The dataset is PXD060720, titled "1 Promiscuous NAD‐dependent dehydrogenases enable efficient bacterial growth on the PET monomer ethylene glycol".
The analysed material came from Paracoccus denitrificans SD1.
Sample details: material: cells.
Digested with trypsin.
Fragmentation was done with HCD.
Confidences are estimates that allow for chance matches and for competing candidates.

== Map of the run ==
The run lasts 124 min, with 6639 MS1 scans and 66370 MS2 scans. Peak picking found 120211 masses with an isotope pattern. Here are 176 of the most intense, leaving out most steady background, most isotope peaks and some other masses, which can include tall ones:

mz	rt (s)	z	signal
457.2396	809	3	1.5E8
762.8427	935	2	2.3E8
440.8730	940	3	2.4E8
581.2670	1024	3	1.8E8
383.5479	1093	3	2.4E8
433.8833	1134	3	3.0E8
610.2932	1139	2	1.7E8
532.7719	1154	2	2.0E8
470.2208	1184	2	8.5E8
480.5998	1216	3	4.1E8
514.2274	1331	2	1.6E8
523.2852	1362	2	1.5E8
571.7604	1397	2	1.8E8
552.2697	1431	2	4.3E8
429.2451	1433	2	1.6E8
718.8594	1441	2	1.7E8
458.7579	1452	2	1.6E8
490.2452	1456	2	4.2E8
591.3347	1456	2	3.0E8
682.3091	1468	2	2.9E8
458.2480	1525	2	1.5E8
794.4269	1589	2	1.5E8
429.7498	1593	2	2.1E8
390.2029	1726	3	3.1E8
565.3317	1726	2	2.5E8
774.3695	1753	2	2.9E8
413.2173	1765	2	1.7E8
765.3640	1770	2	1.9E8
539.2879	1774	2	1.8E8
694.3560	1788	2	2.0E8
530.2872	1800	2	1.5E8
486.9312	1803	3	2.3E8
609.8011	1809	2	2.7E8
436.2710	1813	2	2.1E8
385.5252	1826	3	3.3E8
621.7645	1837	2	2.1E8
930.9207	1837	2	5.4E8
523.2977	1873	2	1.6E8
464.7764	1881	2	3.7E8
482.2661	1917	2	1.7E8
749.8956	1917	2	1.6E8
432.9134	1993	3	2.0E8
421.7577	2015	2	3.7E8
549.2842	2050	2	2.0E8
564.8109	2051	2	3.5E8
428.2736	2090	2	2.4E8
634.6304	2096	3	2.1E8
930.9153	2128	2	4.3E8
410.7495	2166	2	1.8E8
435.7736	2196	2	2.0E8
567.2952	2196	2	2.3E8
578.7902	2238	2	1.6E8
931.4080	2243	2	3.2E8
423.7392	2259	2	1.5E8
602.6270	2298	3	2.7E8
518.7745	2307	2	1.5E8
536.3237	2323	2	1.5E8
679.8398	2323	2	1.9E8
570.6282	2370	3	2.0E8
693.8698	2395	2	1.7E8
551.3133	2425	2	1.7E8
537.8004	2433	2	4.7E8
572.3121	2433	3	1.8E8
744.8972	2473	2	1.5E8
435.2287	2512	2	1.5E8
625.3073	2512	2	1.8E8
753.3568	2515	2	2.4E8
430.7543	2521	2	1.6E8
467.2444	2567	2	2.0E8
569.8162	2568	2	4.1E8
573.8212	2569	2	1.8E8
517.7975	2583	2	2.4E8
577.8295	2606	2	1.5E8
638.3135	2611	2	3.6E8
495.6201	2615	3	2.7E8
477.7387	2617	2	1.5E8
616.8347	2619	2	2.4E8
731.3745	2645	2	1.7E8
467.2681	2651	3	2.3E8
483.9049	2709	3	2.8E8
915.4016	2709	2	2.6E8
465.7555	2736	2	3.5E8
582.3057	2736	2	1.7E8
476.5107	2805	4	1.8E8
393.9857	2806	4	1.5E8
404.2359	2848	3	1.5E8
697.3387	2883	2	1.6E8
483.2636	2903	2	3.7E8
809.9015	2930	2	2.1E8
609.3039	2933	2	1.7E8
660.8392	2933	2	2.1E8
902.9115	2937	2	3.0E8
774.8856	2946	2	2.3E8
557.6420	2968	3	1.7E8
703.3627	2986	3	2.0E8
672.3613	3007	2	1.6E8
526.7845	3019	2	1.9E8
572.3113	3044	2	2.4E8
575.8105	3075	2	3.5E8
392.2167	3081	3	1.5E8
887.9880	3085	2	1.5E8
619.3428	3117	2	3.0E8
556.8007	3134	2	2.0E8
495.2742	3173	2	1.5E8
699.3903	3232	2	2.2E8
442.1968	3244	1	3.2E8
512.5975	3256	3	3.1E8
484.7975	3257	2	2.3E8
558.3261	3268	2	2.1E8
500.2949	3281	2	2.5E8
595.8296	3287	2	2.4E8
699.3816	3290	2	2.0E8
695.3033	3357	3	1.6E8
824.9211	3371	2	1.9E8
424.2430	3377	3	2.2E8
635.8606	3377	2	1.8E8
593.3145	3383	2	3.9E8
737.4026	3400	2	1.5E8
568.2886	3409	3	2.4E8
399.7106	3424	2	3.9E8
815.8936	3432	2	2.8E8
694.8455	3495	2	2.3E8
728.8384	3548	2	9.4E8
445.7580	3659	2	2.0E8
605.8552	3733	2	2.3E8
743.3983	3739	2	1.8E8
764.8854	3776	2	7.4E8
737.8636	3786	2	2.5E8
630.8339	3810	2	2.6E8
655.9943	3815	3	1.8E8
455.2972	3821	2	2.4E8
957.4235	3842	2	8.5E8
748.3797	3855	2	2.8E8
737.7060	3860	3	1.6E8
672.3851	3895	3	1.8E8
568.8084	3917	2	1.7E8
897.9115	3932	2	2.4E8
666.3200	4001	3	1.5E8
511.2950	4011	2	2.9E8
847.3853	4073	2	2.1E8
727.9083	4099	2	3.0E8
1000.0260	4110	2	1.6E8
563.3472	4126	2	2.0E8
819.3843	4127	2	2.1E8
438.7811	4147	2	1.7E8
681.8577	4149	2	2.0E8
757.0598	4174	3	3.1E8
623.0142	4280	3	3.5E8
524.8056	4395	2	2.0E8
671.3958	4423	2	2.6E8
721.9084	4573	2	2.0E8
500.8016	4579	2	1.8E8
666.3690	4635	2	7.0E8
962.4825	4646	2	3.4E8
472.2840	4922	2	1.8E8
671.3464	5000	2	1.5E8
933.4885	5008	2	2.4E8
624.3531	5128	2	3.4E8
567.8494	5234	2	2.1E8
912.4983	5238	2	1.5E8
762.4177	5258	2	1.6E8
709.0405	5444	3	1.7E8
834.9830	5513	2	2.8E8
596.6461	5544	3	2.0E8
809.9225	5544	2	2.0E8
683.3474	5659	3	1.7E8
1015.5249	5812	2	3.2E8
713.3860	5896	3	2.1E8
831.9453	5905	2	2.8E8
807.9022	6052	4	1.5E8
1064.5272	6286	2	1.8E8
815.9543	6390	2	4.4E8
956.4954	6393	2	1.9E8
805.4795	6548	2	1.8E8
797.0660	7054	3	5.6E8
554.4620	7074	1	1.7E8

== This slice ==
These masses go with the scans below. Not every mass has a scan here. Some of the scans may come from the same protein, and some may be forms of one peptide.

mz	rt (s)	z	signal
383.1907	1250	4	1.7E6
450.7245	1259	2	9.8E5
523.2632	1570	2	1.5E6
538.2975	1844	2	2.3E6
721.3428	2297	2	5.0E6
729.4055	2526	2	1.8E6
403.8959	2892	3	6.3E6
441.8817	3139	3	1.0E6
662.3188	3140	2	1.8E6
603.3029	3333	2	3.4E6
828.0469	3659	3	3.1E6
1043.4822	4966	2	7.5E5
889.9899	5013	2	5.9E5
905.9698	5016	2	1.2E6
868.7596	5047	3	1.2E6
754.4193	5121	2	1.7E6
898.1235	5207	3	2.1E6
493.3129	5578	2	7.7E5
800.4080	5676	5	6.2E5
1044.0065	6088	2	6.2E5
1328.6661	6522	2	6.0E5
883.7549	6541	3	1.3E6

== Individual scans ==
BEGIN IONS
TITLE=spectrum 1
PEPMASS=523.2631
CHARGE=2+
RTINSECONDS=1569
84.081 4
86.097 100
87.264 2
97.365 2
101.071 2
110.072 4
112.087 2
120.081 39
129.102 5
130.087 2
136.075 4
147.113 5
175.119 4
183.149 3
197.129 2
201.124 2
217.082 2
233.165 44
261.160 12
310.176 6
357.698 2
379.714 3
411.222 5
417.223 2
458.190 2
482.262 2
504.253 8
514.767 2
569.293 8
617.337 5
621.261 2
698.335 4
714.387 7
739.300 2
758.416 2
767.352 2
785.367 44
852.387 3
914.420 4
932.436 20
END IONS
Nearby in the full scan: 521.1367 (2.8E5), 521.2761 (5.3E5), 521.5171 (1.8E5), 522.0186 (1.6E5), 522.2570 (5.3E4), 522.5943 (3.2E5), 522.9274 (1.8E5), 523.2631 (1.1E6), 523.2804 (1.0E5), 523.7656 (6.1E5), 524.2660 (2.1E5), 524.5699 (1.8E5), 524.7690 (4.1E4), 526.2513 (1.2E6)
Labelled peaks: K-17 immonium at 84.08, L/I immonium at 86.10, F immonium at 120.08, y1-18 at 129.10, y1-17 at 130.09, Y immonium at 136.08, y1 at 147.11, int SE at 217.08, a2 at 233.17, b2 at 261.16, y2 at 310.18, y3 at 411.22, y4 at 482.26, y5 at 569.29, y6 at 698.34, y7-18 at 767.35, y7 at 785.37, y8-18 at 914.42, y8 at 932.44
Assignment: IFSESATYK
How sure: 0.99
Likely interfering peptide: VDGHTDNLPLSGQGR/3 at m/z 522.59, with y1 at 175.12, y4 at 417.22, y5 at 504.25, y6 at 617.34, y7 at 714.39, b7 at 739.30, b8 at 852.39

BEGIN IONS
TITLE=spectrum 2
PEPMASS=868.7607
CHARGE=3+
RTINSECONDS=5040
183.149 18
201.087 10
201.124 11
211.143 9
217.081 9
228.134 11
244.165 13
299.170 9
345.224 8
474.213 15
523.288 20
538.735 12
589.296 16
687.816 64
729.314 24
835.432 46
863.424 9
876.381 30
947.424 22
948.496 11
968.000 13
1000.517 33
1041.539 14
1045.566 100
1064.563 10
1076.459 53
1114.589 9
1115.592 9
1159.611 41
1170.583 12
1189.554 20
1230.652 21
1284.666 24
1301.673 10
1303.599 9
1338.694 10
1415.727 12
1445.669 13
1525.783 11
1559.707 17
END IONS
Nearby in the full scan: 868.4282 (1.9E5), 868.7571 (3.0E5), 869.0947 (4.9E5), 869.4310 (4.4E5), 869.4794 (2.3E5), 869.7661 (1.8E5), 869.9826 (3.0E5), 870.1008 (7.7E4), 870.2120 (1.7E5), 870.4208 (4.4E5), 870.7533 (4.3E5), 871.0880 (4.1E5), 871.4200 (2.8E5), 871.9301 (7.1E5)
Labelled peaks: int PI-28 at 183.15, int AE at 201.09, int PI at 211.14, int LN at 228.13, int LNA at 299.17, y3 at 345.22, b8(2+) at 474.21, y9(2+) at 523.29, b9(2+) at 538.74, y5 at 589.30, b12(2+) at 687.82, b6 at 729.31, y7 at 835.43, b7 at 876.38, b8 at 947.42, y9 at 1045.57, b9 at 1076.46, y10 at 1159.61, b10 at 1189.55, y11 at 1230.65, y12-17 at 1284.67, y12 at 1301.67, b11 at 1303.60, y13 at 1415.73, b13 at 1445.67, b14 at 1559.71
Assignment: REDEQAFAELNAANPIFVEDAVR
How sure: 0.99

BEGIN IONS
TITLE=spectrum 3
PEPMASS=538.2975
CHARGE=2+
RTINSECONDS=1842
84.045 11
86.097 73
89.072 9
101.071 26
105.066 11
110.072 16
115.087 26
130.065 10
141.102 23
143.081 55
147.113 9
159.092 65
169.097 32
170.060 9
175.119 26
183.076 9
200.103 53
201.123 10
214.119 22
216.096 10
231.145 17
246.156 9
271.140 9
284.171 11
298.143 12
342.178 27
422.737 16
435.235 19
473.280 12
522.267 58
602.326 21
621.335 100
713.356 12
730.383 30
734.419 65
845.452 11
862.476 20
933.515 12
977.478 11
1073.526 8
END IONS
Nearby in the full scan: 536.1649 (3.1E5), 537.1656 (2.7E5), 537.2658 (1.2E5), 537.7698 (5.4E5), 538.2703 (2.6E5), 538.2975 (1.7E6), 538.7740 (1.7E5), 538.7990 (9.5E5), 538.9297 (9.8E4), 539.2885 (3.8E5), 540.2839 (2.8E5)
Labelled peaks: Q-17 immonium at 84.05, L/I immonium at 86.10, Q immonium at 101.07, a2 at 115.09, b2 at 143.08, y1 at 175.12, int AQ at 200.10, b3 at 214.12, int AAQ at 271.14, b4 at 342.18, y7-18(2+) at 422.74, y3 at 435.24, y4 at 522.27, y5 at 621.34, y6 at 734.42, y7-17 at 845.45, y7 at 862.48, y8 at 933.52
Assignment: AAAQIVSPYR
How sure: 0.99

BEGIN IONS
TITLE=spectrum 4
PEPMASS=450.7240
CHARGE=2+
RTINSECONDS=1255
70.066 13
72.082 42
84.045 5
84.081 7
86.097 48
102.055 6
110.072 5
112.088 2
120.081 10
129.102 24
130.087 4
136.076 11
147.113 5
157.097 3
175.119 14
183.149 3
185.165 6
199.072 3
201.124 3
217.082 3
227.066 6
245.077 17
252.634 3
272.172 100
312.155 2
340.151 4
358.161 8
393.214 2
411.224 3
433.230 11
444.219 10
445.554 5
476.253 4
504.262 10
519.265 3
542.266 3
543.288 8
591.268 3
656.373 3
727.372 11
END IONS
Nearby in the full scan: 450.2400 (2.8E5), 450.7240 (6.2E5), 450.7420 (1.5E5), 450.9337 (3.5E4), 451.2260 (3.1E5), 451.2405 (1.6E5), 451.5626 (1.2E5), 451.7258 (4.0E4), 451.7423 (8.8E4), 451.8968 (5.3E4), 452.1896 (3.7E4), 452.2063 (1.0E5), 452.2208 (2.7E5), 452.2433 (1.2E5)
Labelled peaks: P immonium at 70.07, V immonium at 72.08, E-18 immonium at 84.05, L/I immonium at 86.10, a1 at 102.06, R-17 immonium at 112.09, int VG-28 at 129.10, int VG at 157.10, y1 at 175.12, a2 at 217.08, b2-18 at 227.07, b2 at 245.08, y2 at 272.17, b3-18 at 340.15, b3 at 358.16, y4 at 444.22, y5 at 543.29, y6 at 656.37
Assignment: EDLVGDPR
How sure: 0.99

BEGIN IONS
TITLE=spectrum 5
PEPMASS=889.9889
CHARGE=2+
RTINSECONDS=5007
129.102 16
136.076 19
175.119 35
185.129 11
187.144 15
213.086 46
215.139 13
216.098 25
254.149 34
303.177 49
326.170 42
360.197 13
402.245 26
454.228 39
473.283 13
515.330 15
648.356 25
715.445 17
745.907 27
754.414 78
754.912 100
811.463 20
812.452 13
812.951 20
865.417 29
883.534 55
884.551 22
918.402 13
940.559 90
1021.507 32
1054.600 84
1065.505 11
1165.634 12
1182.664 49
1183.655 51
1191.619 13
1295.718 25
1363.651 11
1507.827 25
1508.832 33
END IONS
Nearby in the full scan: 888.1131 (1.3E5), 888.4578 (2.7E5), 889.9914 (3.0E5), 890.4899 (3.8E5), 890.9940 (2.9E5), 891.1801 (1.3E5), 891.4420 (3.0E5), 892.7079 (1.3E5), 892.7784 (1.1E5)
Labelled peaks: y1 at 175.12, int PD at 213.09, b3-18 at 254.15, y3 at 303.18, int LPD at 326.17, y4 at 402.25, int PDLQ at 454.23, y5 at 515.33, y7 at 715.45, y15-17(2+) at 745.91, y15(2+) at 754.41, y15(2+)+i at 754.91, y9 at 883.53, y10 at 940.56, y11 at 1054.60, y12-17 at 1165.63, y12 at 1182.66, y15 at 1507.83, y15+i at 1508.83
Assignment: ASLPDLQNGPASLIVGAR
How sure: 0.99

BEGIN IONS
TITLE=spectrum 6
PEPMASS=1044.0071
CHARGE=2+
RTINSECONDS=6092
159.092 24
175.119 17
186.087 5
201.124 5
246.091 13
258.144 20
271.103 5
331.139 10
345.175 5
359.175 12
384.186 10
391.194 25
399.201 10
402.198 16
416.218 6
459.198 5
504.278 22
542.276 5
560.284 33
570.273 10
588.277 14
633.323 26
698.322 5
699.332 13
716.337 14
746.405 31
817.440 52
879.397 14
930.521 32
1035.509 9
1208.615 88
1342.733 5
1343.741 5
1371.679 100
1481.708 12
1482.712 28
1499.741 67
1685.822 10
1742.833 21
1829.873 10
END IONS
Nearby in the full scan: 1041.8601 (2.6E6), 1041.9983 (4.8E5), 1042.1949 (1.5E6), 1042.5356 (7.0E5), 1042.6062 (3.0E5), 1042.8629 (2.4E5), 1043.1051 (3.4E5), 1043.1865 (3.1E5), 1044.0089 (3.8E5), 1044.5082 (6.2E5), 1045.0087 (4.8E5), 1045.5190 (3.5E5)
Labelled peaks: W immonium at 159.09, y1 at 175.12, int LS at 201.12, b3 at 258.14, int SGW at 331.14, b4 at 345.18, b5-18 at 384.19, y3 at 391.19, b5 at 402.20, int SGWQ at 459.20, y4 at 504.28, a6 at 560.28, b6-18 at 570.27, b6 at 588.28, y5 at 633.32, b7-18 at 698.32, b7 at 716.34, y6 at 746.41, y7 at 817.44, b8 at 879.40, y8 at 930.52, y10 at 1208.62, y11 at 1371.68, y12-17 at 1482.71, y12 at 1499.74, y13 at 1685.82, y14 at 1742.83, y15 at 1829.87
Assignment: SGLSGWQYYDIALELSER
How sure: 0.99

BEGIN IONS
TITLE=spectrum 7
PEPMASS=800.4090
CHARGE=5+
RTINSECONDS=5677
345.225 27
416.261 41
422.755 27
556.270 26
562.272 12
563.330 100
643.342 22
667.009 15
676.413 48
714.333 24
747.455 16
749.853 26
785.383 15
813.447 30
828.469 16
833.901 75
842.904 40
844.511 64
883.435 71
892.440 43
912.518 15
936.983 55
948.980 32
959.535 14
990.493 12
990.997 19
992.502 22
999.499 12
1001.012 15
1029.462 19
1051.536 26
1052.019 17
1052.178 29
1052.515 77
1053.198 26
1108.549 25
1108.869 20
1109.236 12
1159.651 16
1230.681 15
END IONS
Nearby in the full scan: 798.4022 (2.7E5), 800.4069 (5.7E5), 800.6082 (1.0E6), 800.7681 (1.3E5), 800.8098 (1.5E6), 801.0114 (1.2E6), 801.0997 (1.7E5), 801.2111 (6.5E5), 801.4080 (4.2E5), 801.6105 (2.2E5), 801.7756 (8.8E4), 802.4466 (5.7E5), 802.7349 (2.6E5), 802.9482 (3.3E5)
Labelled peaks: y3 at 345.23, y4 at 416.26, y8(2+) at 422.76, b16(3+) at 562.27, y5 at 563.33, y6 at 676.41, b13(2+) at 714.33, y7 at 747.46, b14(2+) at 749.85, b16-18(2+) at 833.90, b16(2+) at 842.90, y8 at 844.51, b17-18(2+) at 883.44, b17(2+) at 892.44, y18(2+) at 936.98, b18(2+) at 948.98, y9 at 959.54, b19-18(2+) at 990.49, b19-17(2+) at 991.00, y19-17(2+) at 992.50, b19(2+) at 999.50, y19(2+) at 1001.01, y20(2+) at 1051.54, b30(3+) at 1052.18, b30(3+)+i at 1052.52, y11 at 1159.65, y12 at 1230.68
Assignment: VVASHQESLHSHDAVSVLTQGETFAHASLDPAIFAGLR
How sure: 0.90

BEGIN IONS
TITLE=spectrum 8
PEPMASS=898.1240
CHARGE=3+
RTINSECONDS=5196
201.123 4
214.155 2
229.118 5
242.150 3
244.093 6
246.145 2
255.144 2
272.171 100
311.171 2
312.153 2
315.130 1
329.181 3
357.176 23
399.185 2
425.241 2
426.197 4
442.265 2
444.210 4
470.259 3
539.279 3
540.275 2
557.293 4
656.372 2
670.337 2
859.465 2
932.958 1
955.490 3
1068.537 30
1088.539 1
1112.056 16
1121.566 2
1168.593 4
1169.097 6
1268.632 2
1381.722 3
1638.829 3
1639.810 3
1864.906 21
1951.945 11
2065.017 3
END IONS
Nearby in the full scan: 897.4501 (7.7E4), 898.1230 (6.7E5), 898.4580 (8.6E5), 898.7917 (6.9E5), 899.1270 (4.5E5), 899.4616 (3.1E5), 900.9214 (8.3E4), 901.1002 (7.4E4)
Labelled peaks: a2 at 201.12, int QL-28 at 214.16, b2 at 229.12, int QL at 242.15, int DQ at 244.09, y2-17 at 255.14, y2 at 272.17, a3 at 329.18, b3 at 357.18, a4 at 442.27, int DQLS at 444.21, b4 at 470.26, b5-18 at 539.28, b5 at 557.29, y6 at 656.37, y11(2+) at 670.34, y17(2+) at 955.49, y19(2+) at 1068.54, y20(2+) at 1112.06, y21(2+) at 1168.59, y21(2+)+i at 1169.10
Assignment: LDQLSPEGAEISLPWREDLVGDPR
How sure: 0.90

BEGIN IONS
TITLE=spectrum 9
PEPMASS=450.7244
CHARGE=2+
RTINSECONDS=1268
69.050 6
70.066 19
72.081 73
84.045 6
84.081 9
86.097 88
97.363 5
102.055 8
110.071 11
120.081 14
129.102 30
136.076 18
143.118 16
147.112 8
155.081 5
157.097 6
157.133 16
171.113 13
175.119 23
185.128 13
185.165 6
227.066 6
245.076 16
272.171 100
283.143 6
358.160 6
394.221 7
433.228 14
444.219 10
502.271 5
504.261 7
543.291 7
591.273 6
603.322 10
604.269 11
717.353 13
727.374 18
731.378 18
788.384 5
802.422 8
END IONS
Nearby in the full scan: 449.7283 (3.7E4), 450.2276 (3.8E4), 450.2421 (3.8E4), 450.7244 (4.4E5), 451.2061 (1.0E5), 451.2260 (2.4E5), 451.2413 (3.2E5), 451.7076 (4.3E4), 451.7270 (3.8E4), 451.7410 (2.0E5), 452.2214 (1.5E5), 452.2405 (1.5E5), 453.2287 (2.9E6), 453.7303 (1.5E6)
Same precursor as scan 4 and at about the same time. Recurring here: scan 4's b2, b3, y1, y2, y4 and y5.
Labelled peaks: P immonium at 70.07, V immonium at 72.08, E-18 immonium at 84.05, L/I immonium at 86.10, a1 at 102.06, int VG-28 at 129.10, int VG at 157.10, y1 at 175.12, b2-18 at 227.07, b2 at 245.08, y2 at 272.17, b3 at 358.16, y4 at 444.22, y5 at 543.29
Assignment: EDLVGDPR
How sure: 0.99

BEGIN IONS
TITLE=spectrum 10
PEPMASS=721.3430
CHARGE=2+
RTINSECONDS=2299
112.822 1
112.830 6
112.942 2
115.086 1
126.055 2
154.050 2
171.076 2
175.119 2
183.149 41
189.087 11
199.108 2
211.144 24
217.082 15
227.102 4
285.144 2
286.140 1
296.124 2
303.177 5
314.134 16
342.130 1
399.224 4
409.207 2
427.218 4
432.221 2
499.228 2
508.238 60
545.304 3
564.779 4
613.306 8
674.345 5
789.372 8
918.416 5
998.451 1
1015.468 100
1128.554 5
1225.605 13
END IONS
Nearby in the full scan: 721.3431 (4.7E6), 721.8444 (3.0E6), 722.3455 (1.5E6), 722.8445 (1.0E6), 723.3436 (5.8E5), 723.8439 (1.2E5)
Labelled peaks: y1 at 175.12, int PL-28 at 183.15, a2 at 189.09, int EP-28 at 199.11, int PL at 211.14, b2 at 217.08, int EP at 227.10, a3 at 286.14, b3-18 at 296.12, y2 at 303.18, b3 at 314.13, int PED at 342.13, a4 at 399.22, b4-18 at 409.21, b4 at 427.22, y3 at 432.22, y8-18(2+) at 499.23, y8(2+) at 508.24, y4 at 545.30, y9(2+) at 564.78, y10(2+) at 613.31, y5 at 674.35, y6 at 789.37, y7 at 918.42, y8-17 at 998.45, y8 at 1015.47, y9 at 1128.55, y10 at 1225.61
Assignment: SEPLPEDELEQR
How sure: 0.99

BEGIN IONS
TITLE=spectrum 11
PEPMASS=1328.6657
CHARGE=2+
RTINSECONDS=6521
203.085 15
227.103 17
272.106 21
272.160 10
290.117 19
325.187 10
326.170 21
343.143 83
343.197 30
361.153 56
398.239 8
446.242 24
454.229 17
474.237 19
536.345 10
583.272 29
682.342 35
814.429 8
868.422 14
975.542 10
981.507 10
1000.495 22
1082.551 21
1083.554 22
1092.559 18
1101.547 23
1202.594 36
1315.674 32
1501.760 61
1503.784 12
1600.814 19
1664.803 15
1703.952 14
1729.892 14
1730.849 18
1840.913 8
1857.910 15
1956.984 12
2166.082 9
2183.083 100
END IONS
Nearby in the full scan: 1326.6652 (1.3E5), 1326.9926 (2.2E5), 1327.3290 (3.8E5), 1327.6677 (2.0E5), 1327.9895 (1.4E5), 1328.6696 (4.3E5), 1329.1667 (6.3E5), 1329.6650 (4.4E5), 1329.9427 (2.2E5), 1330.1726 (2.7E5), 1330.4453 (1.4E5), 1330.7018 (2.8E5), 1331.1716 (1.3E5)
Labelled peaks: b2 at 203.09, int PE at 227.10, b3-18 at 272.11, int SAI at 272.16, b3 at 290.12, int PEV at 326.17, b4-18 at 343.14, b4 at 361.15, a5 at 446.24, int PEVQ at 454.23, b5 at 474.24, y4 at 536.35, int PEVQE at 583.27, int PEVQEV at 682.34, y6 at 814.43, y8 at 1000.50, y9 at 1101.55, y10 at 1202.59, y11 at 1315.67, y12 at 1501.76, y13 at 1600.81, y14 at 1729.89, y15-17 at 1840.91, y15 at 1857.91, y16 at 1956.98, y18-17 at 2166.08, y18 at 2183.08
Assignment: AMSAIPEVQEVWLTTGEYDYLLK
How sure: 0.99

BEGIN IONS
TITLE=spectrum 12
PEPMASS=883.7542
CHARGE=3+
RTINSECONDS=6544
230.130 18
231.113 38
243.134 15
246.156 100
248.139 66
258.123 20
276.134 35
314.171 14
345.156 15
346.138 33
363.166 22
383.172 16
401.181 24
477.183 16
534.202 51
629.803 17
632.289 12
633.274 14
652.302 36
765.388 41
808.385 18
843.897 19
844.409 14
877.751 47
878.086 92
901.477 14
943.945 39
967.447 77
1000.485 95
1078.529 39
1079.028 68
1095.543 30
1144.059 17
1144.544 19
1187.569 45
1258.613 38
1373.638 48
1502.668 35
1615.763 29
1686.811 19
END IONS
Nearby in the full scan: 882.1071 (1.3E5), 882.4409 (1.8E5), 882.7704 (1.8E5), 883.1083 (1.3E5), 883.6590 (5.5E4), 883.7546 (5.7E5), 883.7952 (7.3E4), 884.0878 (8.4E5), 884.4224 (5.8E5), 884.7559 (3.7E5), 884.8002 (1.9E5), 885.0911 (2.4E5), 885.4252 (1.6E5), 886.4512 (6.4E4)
Labelled peaks: int LE at 243.13, y2 at 246.16, a2 at 248.14, b2-18 at 258.12, b2 at 276.13, int LEA at 314.17, b3-18 at 345.16, b3-17 at 346.14, b3 at 363.17, b4-17 at 477.18, b5-17 at 534.20, y11(2+) at 629.80, b6-18 at 632.29, b6-17 at 633.27, y6 at 652.30, y7 at 765.39, y14(2+) at 808.39, y15(2+) at 843.90, p-18(3+) at 877.75, p-17(3+) at 878.09, y17(2+) at 943.95, y9 at 967.45, y18(2+) at 1000.49, y20(2+) at 1078.53, y20(2+)+i at 1079.03, y10 at 1095.54, y21(2+) at 1144.06, y22(2+) at 1187.57, y11 at 1258.61, y12 at 1373.64, y13 at 1502.67, y14 at 1615.76, y15 at 1686.81
Assignment: QFSMGVLEAALEDYKSDLGSFDAR
How sure: 0.99

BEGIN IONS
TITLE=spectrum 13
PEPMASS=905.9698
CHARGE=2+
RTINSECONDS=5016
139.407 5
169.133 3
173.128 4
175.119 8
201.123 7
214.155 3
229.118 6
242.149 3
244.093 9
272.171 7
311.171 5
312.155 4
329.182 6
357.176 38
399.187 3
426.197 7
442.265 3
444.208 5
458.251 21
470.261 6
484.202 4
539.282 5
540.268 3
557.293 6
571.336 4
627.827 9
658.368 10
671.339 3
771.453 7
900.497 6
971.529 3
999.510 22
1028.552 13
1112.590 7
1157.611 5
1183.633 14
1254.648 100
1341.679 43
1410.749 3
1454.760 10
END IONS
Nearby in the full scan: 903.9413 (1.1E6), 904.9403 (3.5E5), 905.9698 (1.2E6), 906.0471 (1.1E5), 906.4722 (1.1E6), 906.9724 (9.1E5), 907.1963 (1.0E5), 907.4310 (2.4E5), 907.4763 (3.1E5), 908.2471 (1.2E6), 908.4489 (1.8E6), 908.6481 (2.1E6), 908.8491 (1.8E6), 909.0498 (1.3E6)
Compared with scan 8, the neutral mass is about 881.43 Da lighter. The peaks in common include that scan's b2, b3, b4 and b5. Shifted by that mass, divided by the ion's charge: that scan's y19(2+) to 627.83 (y11(2+) here), y20(2+) to 671.34 (y12(2+) here).
Labelled peaks: y1 at 175.12, a2 at 201.12, int QL-28 at 214.16, b2 at 229.12, int QL at 242.15, int DQ at 244.09, a3 at 329.18, b3 at 357.18, a4 at 442.27, int DQLS at 444.21, y3 at 458.25, b4 at 470.26, int PEGAE at 484.20, b5-18 at 539.28, b5-17 at 540.27, b5 at 557.29, y4 at 571.34, y11(2+) at 627.83, y5 at 658.37, y12(2+) at 671.34, y6 at 771.45, y7 at 900.50, y8 at 971.53, y9 at 1028.55, y11 at 1254.65, y12 at 1341.68, y13 at 1454.76
Assignment: LDQLSPEGAEISLPWR
How sure: 0.99

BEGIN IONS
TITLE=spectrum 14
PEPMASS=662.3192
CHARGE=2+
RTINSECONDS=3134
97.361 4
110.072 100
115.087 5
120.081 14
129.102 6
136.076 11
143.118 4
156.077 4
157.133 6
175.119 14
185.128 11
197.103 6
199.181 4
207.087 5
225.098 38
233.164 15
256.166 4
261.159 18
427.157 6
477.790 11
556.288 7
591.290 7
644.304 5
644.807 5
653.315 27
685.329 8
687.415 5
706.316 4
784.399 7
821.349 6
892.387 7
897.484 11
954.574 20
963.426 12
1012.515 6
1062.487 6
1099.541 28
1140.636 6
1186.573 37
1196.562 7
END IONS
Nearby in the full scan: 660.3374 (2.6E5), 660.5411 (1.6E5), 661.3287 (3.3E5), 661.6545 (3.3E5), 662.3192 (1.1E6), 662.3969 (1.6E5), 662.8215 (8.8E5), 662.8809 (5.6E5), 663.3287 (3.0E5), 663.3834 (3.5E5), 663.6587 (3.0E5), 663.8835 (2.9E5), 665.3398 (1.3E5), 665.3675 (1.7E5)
Labelled peaks: H immonium at 110.07, F immonium at 120.08, Y immonium at 136.08, y1 at 175.12, a2 at 197.10, b2-18 at 207.09, b2 at 225.10, b4 at 427.16, y4 at 556.29, p-18(2+) at 653.32, y5 at 685.33, y6 at 784.40, y7 at 897.48, y8 at 1012.52, y9 at 1099.54, y10 at 1186.57
Assignment: HSSDLVEAFYR
How sure: 0.99

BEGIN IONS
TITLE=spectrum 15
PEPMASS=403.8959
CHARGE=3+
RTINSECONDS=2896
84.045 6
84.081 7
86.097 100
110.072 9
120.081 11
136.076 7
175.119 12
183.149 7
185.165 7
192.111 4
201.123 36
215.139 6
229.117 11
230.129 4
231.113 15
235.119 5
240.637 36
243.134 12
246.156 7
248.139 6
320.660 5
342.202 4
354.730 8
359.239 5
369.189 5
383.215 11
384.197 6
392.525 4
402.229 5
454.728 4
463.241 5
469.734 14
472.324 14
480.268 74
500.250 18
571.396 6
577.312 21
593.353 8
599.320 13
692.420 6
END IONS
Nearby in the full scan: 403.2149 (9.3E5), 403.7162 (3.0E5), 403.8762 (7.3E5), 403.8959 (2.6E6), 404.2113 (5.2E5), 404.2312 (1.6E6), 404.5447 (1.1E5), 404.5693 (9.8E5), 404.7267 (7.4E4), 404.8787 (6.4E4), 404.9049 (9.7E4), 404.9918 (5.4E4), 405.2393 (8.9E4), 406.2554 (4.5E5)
Labelled peaks: E-18 immonium at 84.05, L/I immonium at 86.10, H immonium at 110.07, F immonium at 120.08, y1 at 175.12, y3(2+) at 192.11, int EV-28 at 201.12, int IE-28 at 215.14, int EV at 229.12, int PH at 235.12, y4(2+) at 240.64, int IE at 243.13, y2 at 246.16, a2 at 248.14, int IEV at 342.20, y3 at 383.22, y7-18(2+) at 402.23, y4-17 at 463.24, y4 at 480.27, b4-18 at 500.25, y5 at 593.35, b5-18 at 599.32, y6 at 692.42
Assignment: QFIEVIPHAR
How sure: 0.99

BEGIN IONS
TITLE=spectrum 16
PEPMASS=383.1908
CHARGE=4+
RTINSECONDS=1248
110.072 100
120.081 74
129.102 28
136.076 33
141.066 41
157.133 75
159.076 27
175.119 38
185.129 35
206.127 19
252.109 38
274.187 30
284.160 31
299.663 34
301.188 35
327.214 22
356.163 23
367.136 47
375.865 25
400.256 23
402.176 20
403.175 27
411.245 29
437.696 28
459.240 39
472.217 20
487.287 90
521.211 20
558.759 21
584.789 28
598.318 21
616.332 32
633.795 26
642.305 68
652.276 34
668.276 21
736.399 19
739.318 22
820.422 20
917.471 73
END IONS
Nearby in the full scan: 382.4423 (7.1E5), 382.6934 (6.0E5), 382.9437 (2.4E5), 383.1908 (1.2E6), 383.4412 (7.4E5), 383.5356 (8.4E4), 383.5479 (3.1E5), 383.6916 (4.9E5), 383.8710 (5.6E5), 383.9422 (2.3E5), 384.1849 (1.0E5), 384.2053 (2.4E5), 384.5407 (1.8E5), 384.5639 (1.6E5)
Labelled peaks: nothing assigned
Assignment: not identified

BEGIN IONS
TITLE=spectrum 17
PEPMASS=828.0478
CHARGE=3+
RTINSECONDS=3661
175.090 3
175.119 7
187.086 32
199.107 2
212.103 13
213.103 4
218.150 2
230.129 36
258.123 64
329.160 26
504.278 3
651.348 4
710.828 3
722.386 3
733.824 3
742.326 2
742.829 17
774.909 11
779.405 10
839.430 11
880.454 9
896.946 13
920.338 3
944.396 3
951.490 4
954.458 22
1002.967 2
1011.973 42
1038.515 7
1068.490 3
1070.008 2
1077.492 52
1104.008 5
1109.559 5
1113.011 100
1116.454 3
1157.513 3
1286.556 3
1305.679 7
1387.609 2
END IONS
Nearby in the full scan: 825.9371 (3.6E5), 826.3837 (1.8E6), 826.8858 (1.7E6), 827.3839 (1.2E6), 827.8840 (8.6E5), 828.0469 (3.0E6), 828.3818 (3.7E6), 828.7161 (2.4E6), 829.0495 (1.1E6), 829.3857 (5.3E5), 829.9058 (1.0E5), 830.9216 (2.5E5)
Labelled peaks: y1 at 175.12, a2 at 230.13, b2 at 258.12, b3 at 329.16, y4 at 504.28, y5 at 651.35, y6 at 722.39, y15(2+) at 774.91, y7 at 779.41, y16(2+) at 839.43, y8 at 880.45, y17(2+) at 896.95, y9 at 951.49, y18(2+) at 954.46, y19-18(2+) at 1002.97, y19(2+) at 1011.97, y10 at 1038.52, y20-18(2+) at 1068.49, y20(2+) at 1077.49, y21-18(2+) at 1104.01, y11 at 1109.56, y21(2+) at 1113.01, y13 at 1305.68
Assignment: AWAMDDDESRPVASATGAFTVER
How sure: 0.99

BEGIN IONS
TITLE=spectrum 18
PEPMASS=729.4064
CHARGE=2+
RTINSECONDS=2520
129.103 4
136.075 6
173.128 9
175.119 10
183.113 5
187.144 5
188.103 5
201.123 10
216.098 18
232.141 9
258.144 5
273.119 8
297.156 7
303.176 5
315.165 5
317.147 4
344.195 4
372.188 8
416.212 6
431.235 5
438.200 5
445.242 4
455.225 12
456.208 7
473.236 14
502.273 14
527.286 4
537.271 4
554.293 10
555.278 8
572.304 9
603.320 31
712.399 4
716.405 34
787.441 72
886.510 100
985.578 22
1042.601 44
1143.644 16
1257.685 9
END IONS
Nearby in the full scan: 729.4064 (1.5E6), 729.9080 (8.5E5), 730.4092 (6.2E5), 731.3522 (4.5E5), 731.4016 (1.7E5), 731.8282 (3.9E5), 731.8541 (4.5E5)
Labelled peaks: a2 at 173.13, y1 at 175.12, b2-18 at 183.11, int TN-28 at 188.10, b2 at 201.12, int TN at 216.10, y2 at 232.14, int TGV at 258.14, int NTG at 273.12, b3-18 at 297.16, y3 at 303.18, b3 at 315.17, int TNT at 317.15, int NTGV at 372.19, b4 at 416.21, y4 at 431.24, a5 at 445.24, b5-18 at 455.23, b5-17 at 456.21, b5 at 473.24, y5 at 502.27, b6-18 at 554.29, b6-17 at 555.28, b6 at 572.30, y6 at 603.32, y7 at 716.41, y8 at 787.44, y9 at 886.51, y10 at 985.58, y11 at 1042.60, y12 at 1143.64, y13 at 1257.69
Assignment: VTNTGVVALTAQAGR
How sure: 0.99

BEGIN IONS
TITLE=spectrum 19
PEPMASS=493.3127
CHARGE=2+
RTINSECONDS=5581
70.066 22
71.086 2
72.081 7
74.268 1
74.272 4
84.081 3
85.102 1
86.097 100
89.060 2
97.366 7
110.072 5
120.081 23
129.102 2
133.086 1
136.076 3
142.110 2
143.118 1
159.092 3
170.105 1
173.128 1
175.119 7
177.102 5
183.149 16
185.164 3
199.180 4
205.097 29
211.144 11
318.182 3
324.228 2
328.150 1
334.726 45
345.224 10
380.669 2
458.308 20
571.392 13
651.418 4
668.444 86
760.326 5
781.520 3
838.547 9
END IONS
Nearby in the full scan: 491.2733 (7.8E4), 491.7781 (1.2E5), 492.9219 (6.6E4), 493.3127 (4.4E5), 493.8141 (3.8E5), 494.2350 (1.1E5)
Labelled peaks: P immonium at 70.07, L/I immonium at 86.10, F immonium at 120.08, y1 at 175.12, a2 at 177.10, int LP-28 at 183.15, b2 at 205.10, int LP at 211.14, b3 at 318.18, int LPL at 324.23, y6(2+) at 334.73, y3 at 345.22, y4 at 458.31, y5 at 571.39, y6-17 at 651.42, y6 at 668.44, y8 at 838.55
Assignment: FGLPLIGLR
How sure: 0.99

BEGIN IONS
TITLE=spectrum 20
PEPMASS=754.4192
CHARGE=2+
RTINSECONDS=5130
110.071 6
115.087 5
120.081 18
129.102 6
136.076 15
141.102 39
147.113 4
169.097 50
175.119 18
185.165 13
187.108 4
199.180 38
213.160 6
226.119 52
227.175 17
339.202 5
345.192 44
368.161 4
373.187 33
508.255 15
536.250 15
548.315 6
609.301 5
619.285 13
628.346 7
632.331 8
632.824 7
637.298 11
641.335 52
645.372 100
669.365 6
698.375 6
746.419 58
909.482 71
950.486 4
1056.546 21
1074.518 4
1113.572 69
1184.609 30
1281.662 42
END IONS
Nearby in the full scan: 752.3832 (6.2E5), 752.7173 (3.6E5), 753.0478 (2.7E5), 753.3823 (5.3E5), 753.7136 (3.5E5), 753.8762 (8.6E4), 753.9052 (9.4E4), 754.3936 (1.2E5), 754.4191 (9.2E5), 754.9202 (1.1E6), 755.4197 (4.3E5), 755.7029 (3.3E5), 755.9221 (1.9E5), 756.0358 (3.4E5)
Labelled peaks: F immonium at 120.08, Y immonium at 136.08, int PA-28 at 141.10, int PA at 169.10, y1 at 175.12, a2 at 199.18, int PAG at 226.12, b2 at 227.18, int LPAG at 339.20, int GFY at 368.16, int PAGF at 373.19, int PAGFY at 536.25, y4 at 548.32, y5-17 at 628.35, y11-18(2+) at 632.33, y11-17(2+) at 632.82, int PAGFYT at 637.30, y11(2+) at 641.34, y5 at 645.37, y6 at 746.42, y7 at 909.48, y8 at 1056.55, y9 at 1113.57, y10 at 1184.61, y11 at 1281.66
Assignment: LLPAGFYTPPYLR
How sure: 0.99

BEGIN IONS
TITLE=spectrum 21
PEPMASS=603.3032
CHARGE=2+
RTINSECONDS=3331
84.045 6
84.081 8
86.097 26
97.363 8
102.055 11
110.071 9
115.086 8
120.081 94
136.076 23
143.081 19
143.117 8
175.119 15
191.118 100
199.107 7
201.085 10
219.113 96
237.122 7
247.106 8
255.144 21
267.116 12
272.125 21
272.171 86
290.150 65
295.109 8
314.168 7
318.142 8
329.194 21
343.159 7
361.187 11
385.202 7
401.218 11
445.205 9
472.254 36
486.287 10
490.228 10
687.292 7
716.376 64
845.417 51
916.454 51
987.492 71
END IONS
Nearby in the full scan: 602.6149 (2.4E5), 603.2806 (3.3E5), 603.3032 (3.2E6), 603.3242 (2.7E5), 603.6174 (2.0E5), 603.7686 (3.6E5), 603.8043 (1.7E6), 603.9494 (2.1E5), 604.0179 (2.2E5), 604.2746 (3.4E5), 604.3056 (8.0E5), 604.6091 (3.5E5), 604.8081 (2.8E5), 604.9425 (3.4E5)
Labelled peaks: E-18 immonium at 84.05, L/I immonium at 86.10, E immonium at 102.06, int AA-28 at 115.09, F immonium at 120.08, int AA at 143.08, y1 at 175.12, a2 at 191.12, int AE at 201.09, b2 at 219.11, y2-17 at 255.14, int AAE at 272.13, y2 at 272.17, b3 at 290.15, b4 at 361.19, y3 at 401.22, y4 at 472.25, b5 at 490.23, y6 at 716.38, y7 at 845.42, y8 at 916.45, y9 at 987.49
Assignment: AFAAELMAEPR
How sure: 0.99

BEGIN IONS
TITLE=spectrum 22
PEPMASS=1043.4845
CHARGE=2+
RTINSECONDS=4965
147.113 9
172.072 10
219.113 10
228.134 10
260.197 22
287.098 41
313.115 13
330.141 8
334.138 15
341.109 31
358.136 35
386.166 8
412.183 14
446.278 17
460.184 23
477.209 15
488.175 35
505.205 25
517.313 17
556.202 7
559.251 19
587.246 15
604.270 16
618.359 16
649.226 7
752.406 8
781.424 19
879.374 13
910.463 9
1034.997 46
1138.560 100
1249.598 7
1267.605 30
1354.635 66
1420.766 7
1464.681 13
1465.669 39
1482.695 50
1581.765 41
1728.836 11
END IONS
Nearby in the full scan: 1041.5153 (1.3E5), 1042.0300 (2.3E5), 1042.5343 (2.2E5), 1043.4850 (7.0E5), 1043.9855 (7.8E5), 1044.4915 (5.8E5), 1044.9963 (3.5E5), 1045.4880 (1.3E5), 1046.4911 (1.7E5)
Labelled peaks: y1 at 147.11, b2 at 172.07, int AF at 219.11, int VQ at 228.13, y2 at 260.20, b3 at 287.10, a4 at 330.14, int DAF at 334.14, b4-17 at 341.11, b4 at 358.14, y3 at 446.28, a5 at 477.21, b5-17 at 488.18, b5 at 505.21, y4 at 517.31, b6-17 at 587.25, b6 at 604.27, y5 at 618.36, y6 at 781.42, y7 at 910.46, y9 at 1138.56, y10-18 at 1249.60, y10 at 1267.61, y11 at 1354.64, y12-18 at 1464.68, y12-17 at 1465.67, y12 at 1482.70, y13 at 1581.77, y14 at 1728.84
Assignment: GNDAFVQSEPMEYTAWIK
How sure: 0.98

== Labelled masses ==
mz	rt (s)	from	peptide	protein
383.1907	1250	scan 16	unlabelled	-
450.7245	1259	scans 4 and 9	EDLVGDPR	Thioesterase domain-containing protein (A1B605)
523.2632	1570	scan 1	IFSESATYK	Adenylyl/Guanylyl and SMODS C-terminal sensor domain-containing protein (A1AY85)
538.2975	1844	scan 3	AAAQIVSPYR	Adenylyl/Guanylyl and SMODS C-terminal sensor domain-containing protein (A1AY85)
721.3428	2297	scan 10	SEPLPEDELEQR	Thioesterase domain-containing protein (A1B605)
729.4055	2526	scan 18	VTNTGVVALTAQAGR	Adenylyl/Guanylyl and SMODS C-terminal sensor domain-containing protein (A1AY85)
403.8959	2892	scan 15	QFIEVIPHAR	Thioesterase domain-containing protein (A1B605)
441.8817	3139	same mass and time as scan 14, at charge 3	HSSDLVEAFYR	Adenylyl/Guanylyl and SMODS C-terminal sensor domain-containing protein (A1AY85)
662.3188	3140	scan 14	HSSDLVEAFYR	Adenylyl/Guanylyl and SMODS C-terminal sensor domain-containing protein (A1AY85)
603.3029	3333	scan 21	AFAAELMAEPR	folE2
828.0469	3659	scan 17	AWAMDDDESRPVASATGAFTVER	Thioesterase domain-containing protein (A1B605)
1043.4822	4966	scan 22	GNDAFVQSEPMEYTAWIK	Adenylyl/Guanylyl and SMODS C-terminal sensor domain-containing protein (A1AY85)
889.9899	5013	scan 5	ASLPDLQNGPASLIVGAR	folE2
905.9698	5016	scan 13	LDQLSPEGAEISLPWR	Thioesterase domain-containing protein (A1B605)
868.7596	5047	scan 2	REDEQAFAELNAANPIFVEDAVR	folE2
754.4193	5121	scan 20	LLPAGFYTPPYLR	Adenylyl/Guanylyl and SMODS C-terminal sensor domain-containing protein (A1AY85)
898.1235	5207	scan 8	LDQLSPEGAEISLPWREDLVGDPR	Thioesterase domain-containing protein (A1B605)
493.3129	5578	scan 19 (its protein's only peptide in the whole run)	FGLPLIGLR	5'-methylthioadenosine/S-adenosylhomocysteine nucleosidase (A1B5R7) (rests on one peptide)
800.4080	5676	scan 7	VVASHQESLHSHDAVSVLTQGETFAHASLDPAIFAGLR	folE2
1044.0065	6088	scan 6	SGLSGWQYYDIALELSER	folE2
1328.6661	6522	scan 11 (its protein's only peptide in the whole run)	AMSAIPEVQEVWLTTGEYDYLLK	Transcriptional regulator, AsnC family (A1BBC3) (rests on one peptide)
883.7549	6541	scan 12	QFSMGVLEAALEDYKSDLGSFDAR	folE2

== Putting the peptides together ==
- Scans 1, 3, 14, 18, 20 and 22: 6 peptides of Adenylyl/Guanylyl and SMODS C-terminal sensor domain-containing protein (Pden_0112, A1AY85). These scans cover residues 94-102, 143-160, 306-315, 324-334, 339-351 and 416-430 of its 478 residues.
- Scans 2, 5, 6, 7, 12 and 21: 6 peptides of GTP cyclohydrolase FolE2 (folE2, A1BA17). These scans cover residues 32-49, 109-132, 148-165, 244-277 and 283-320 of its 321 residues.
- Scans 4, 8, 9, 10, 13, 15 and 17: 6 peptides of Thioesterase domain-containing protein (Pden_2865, A1B605). These scans cover residues 22-33, 39-48, 54-77 and 145-167 of its 167 residues.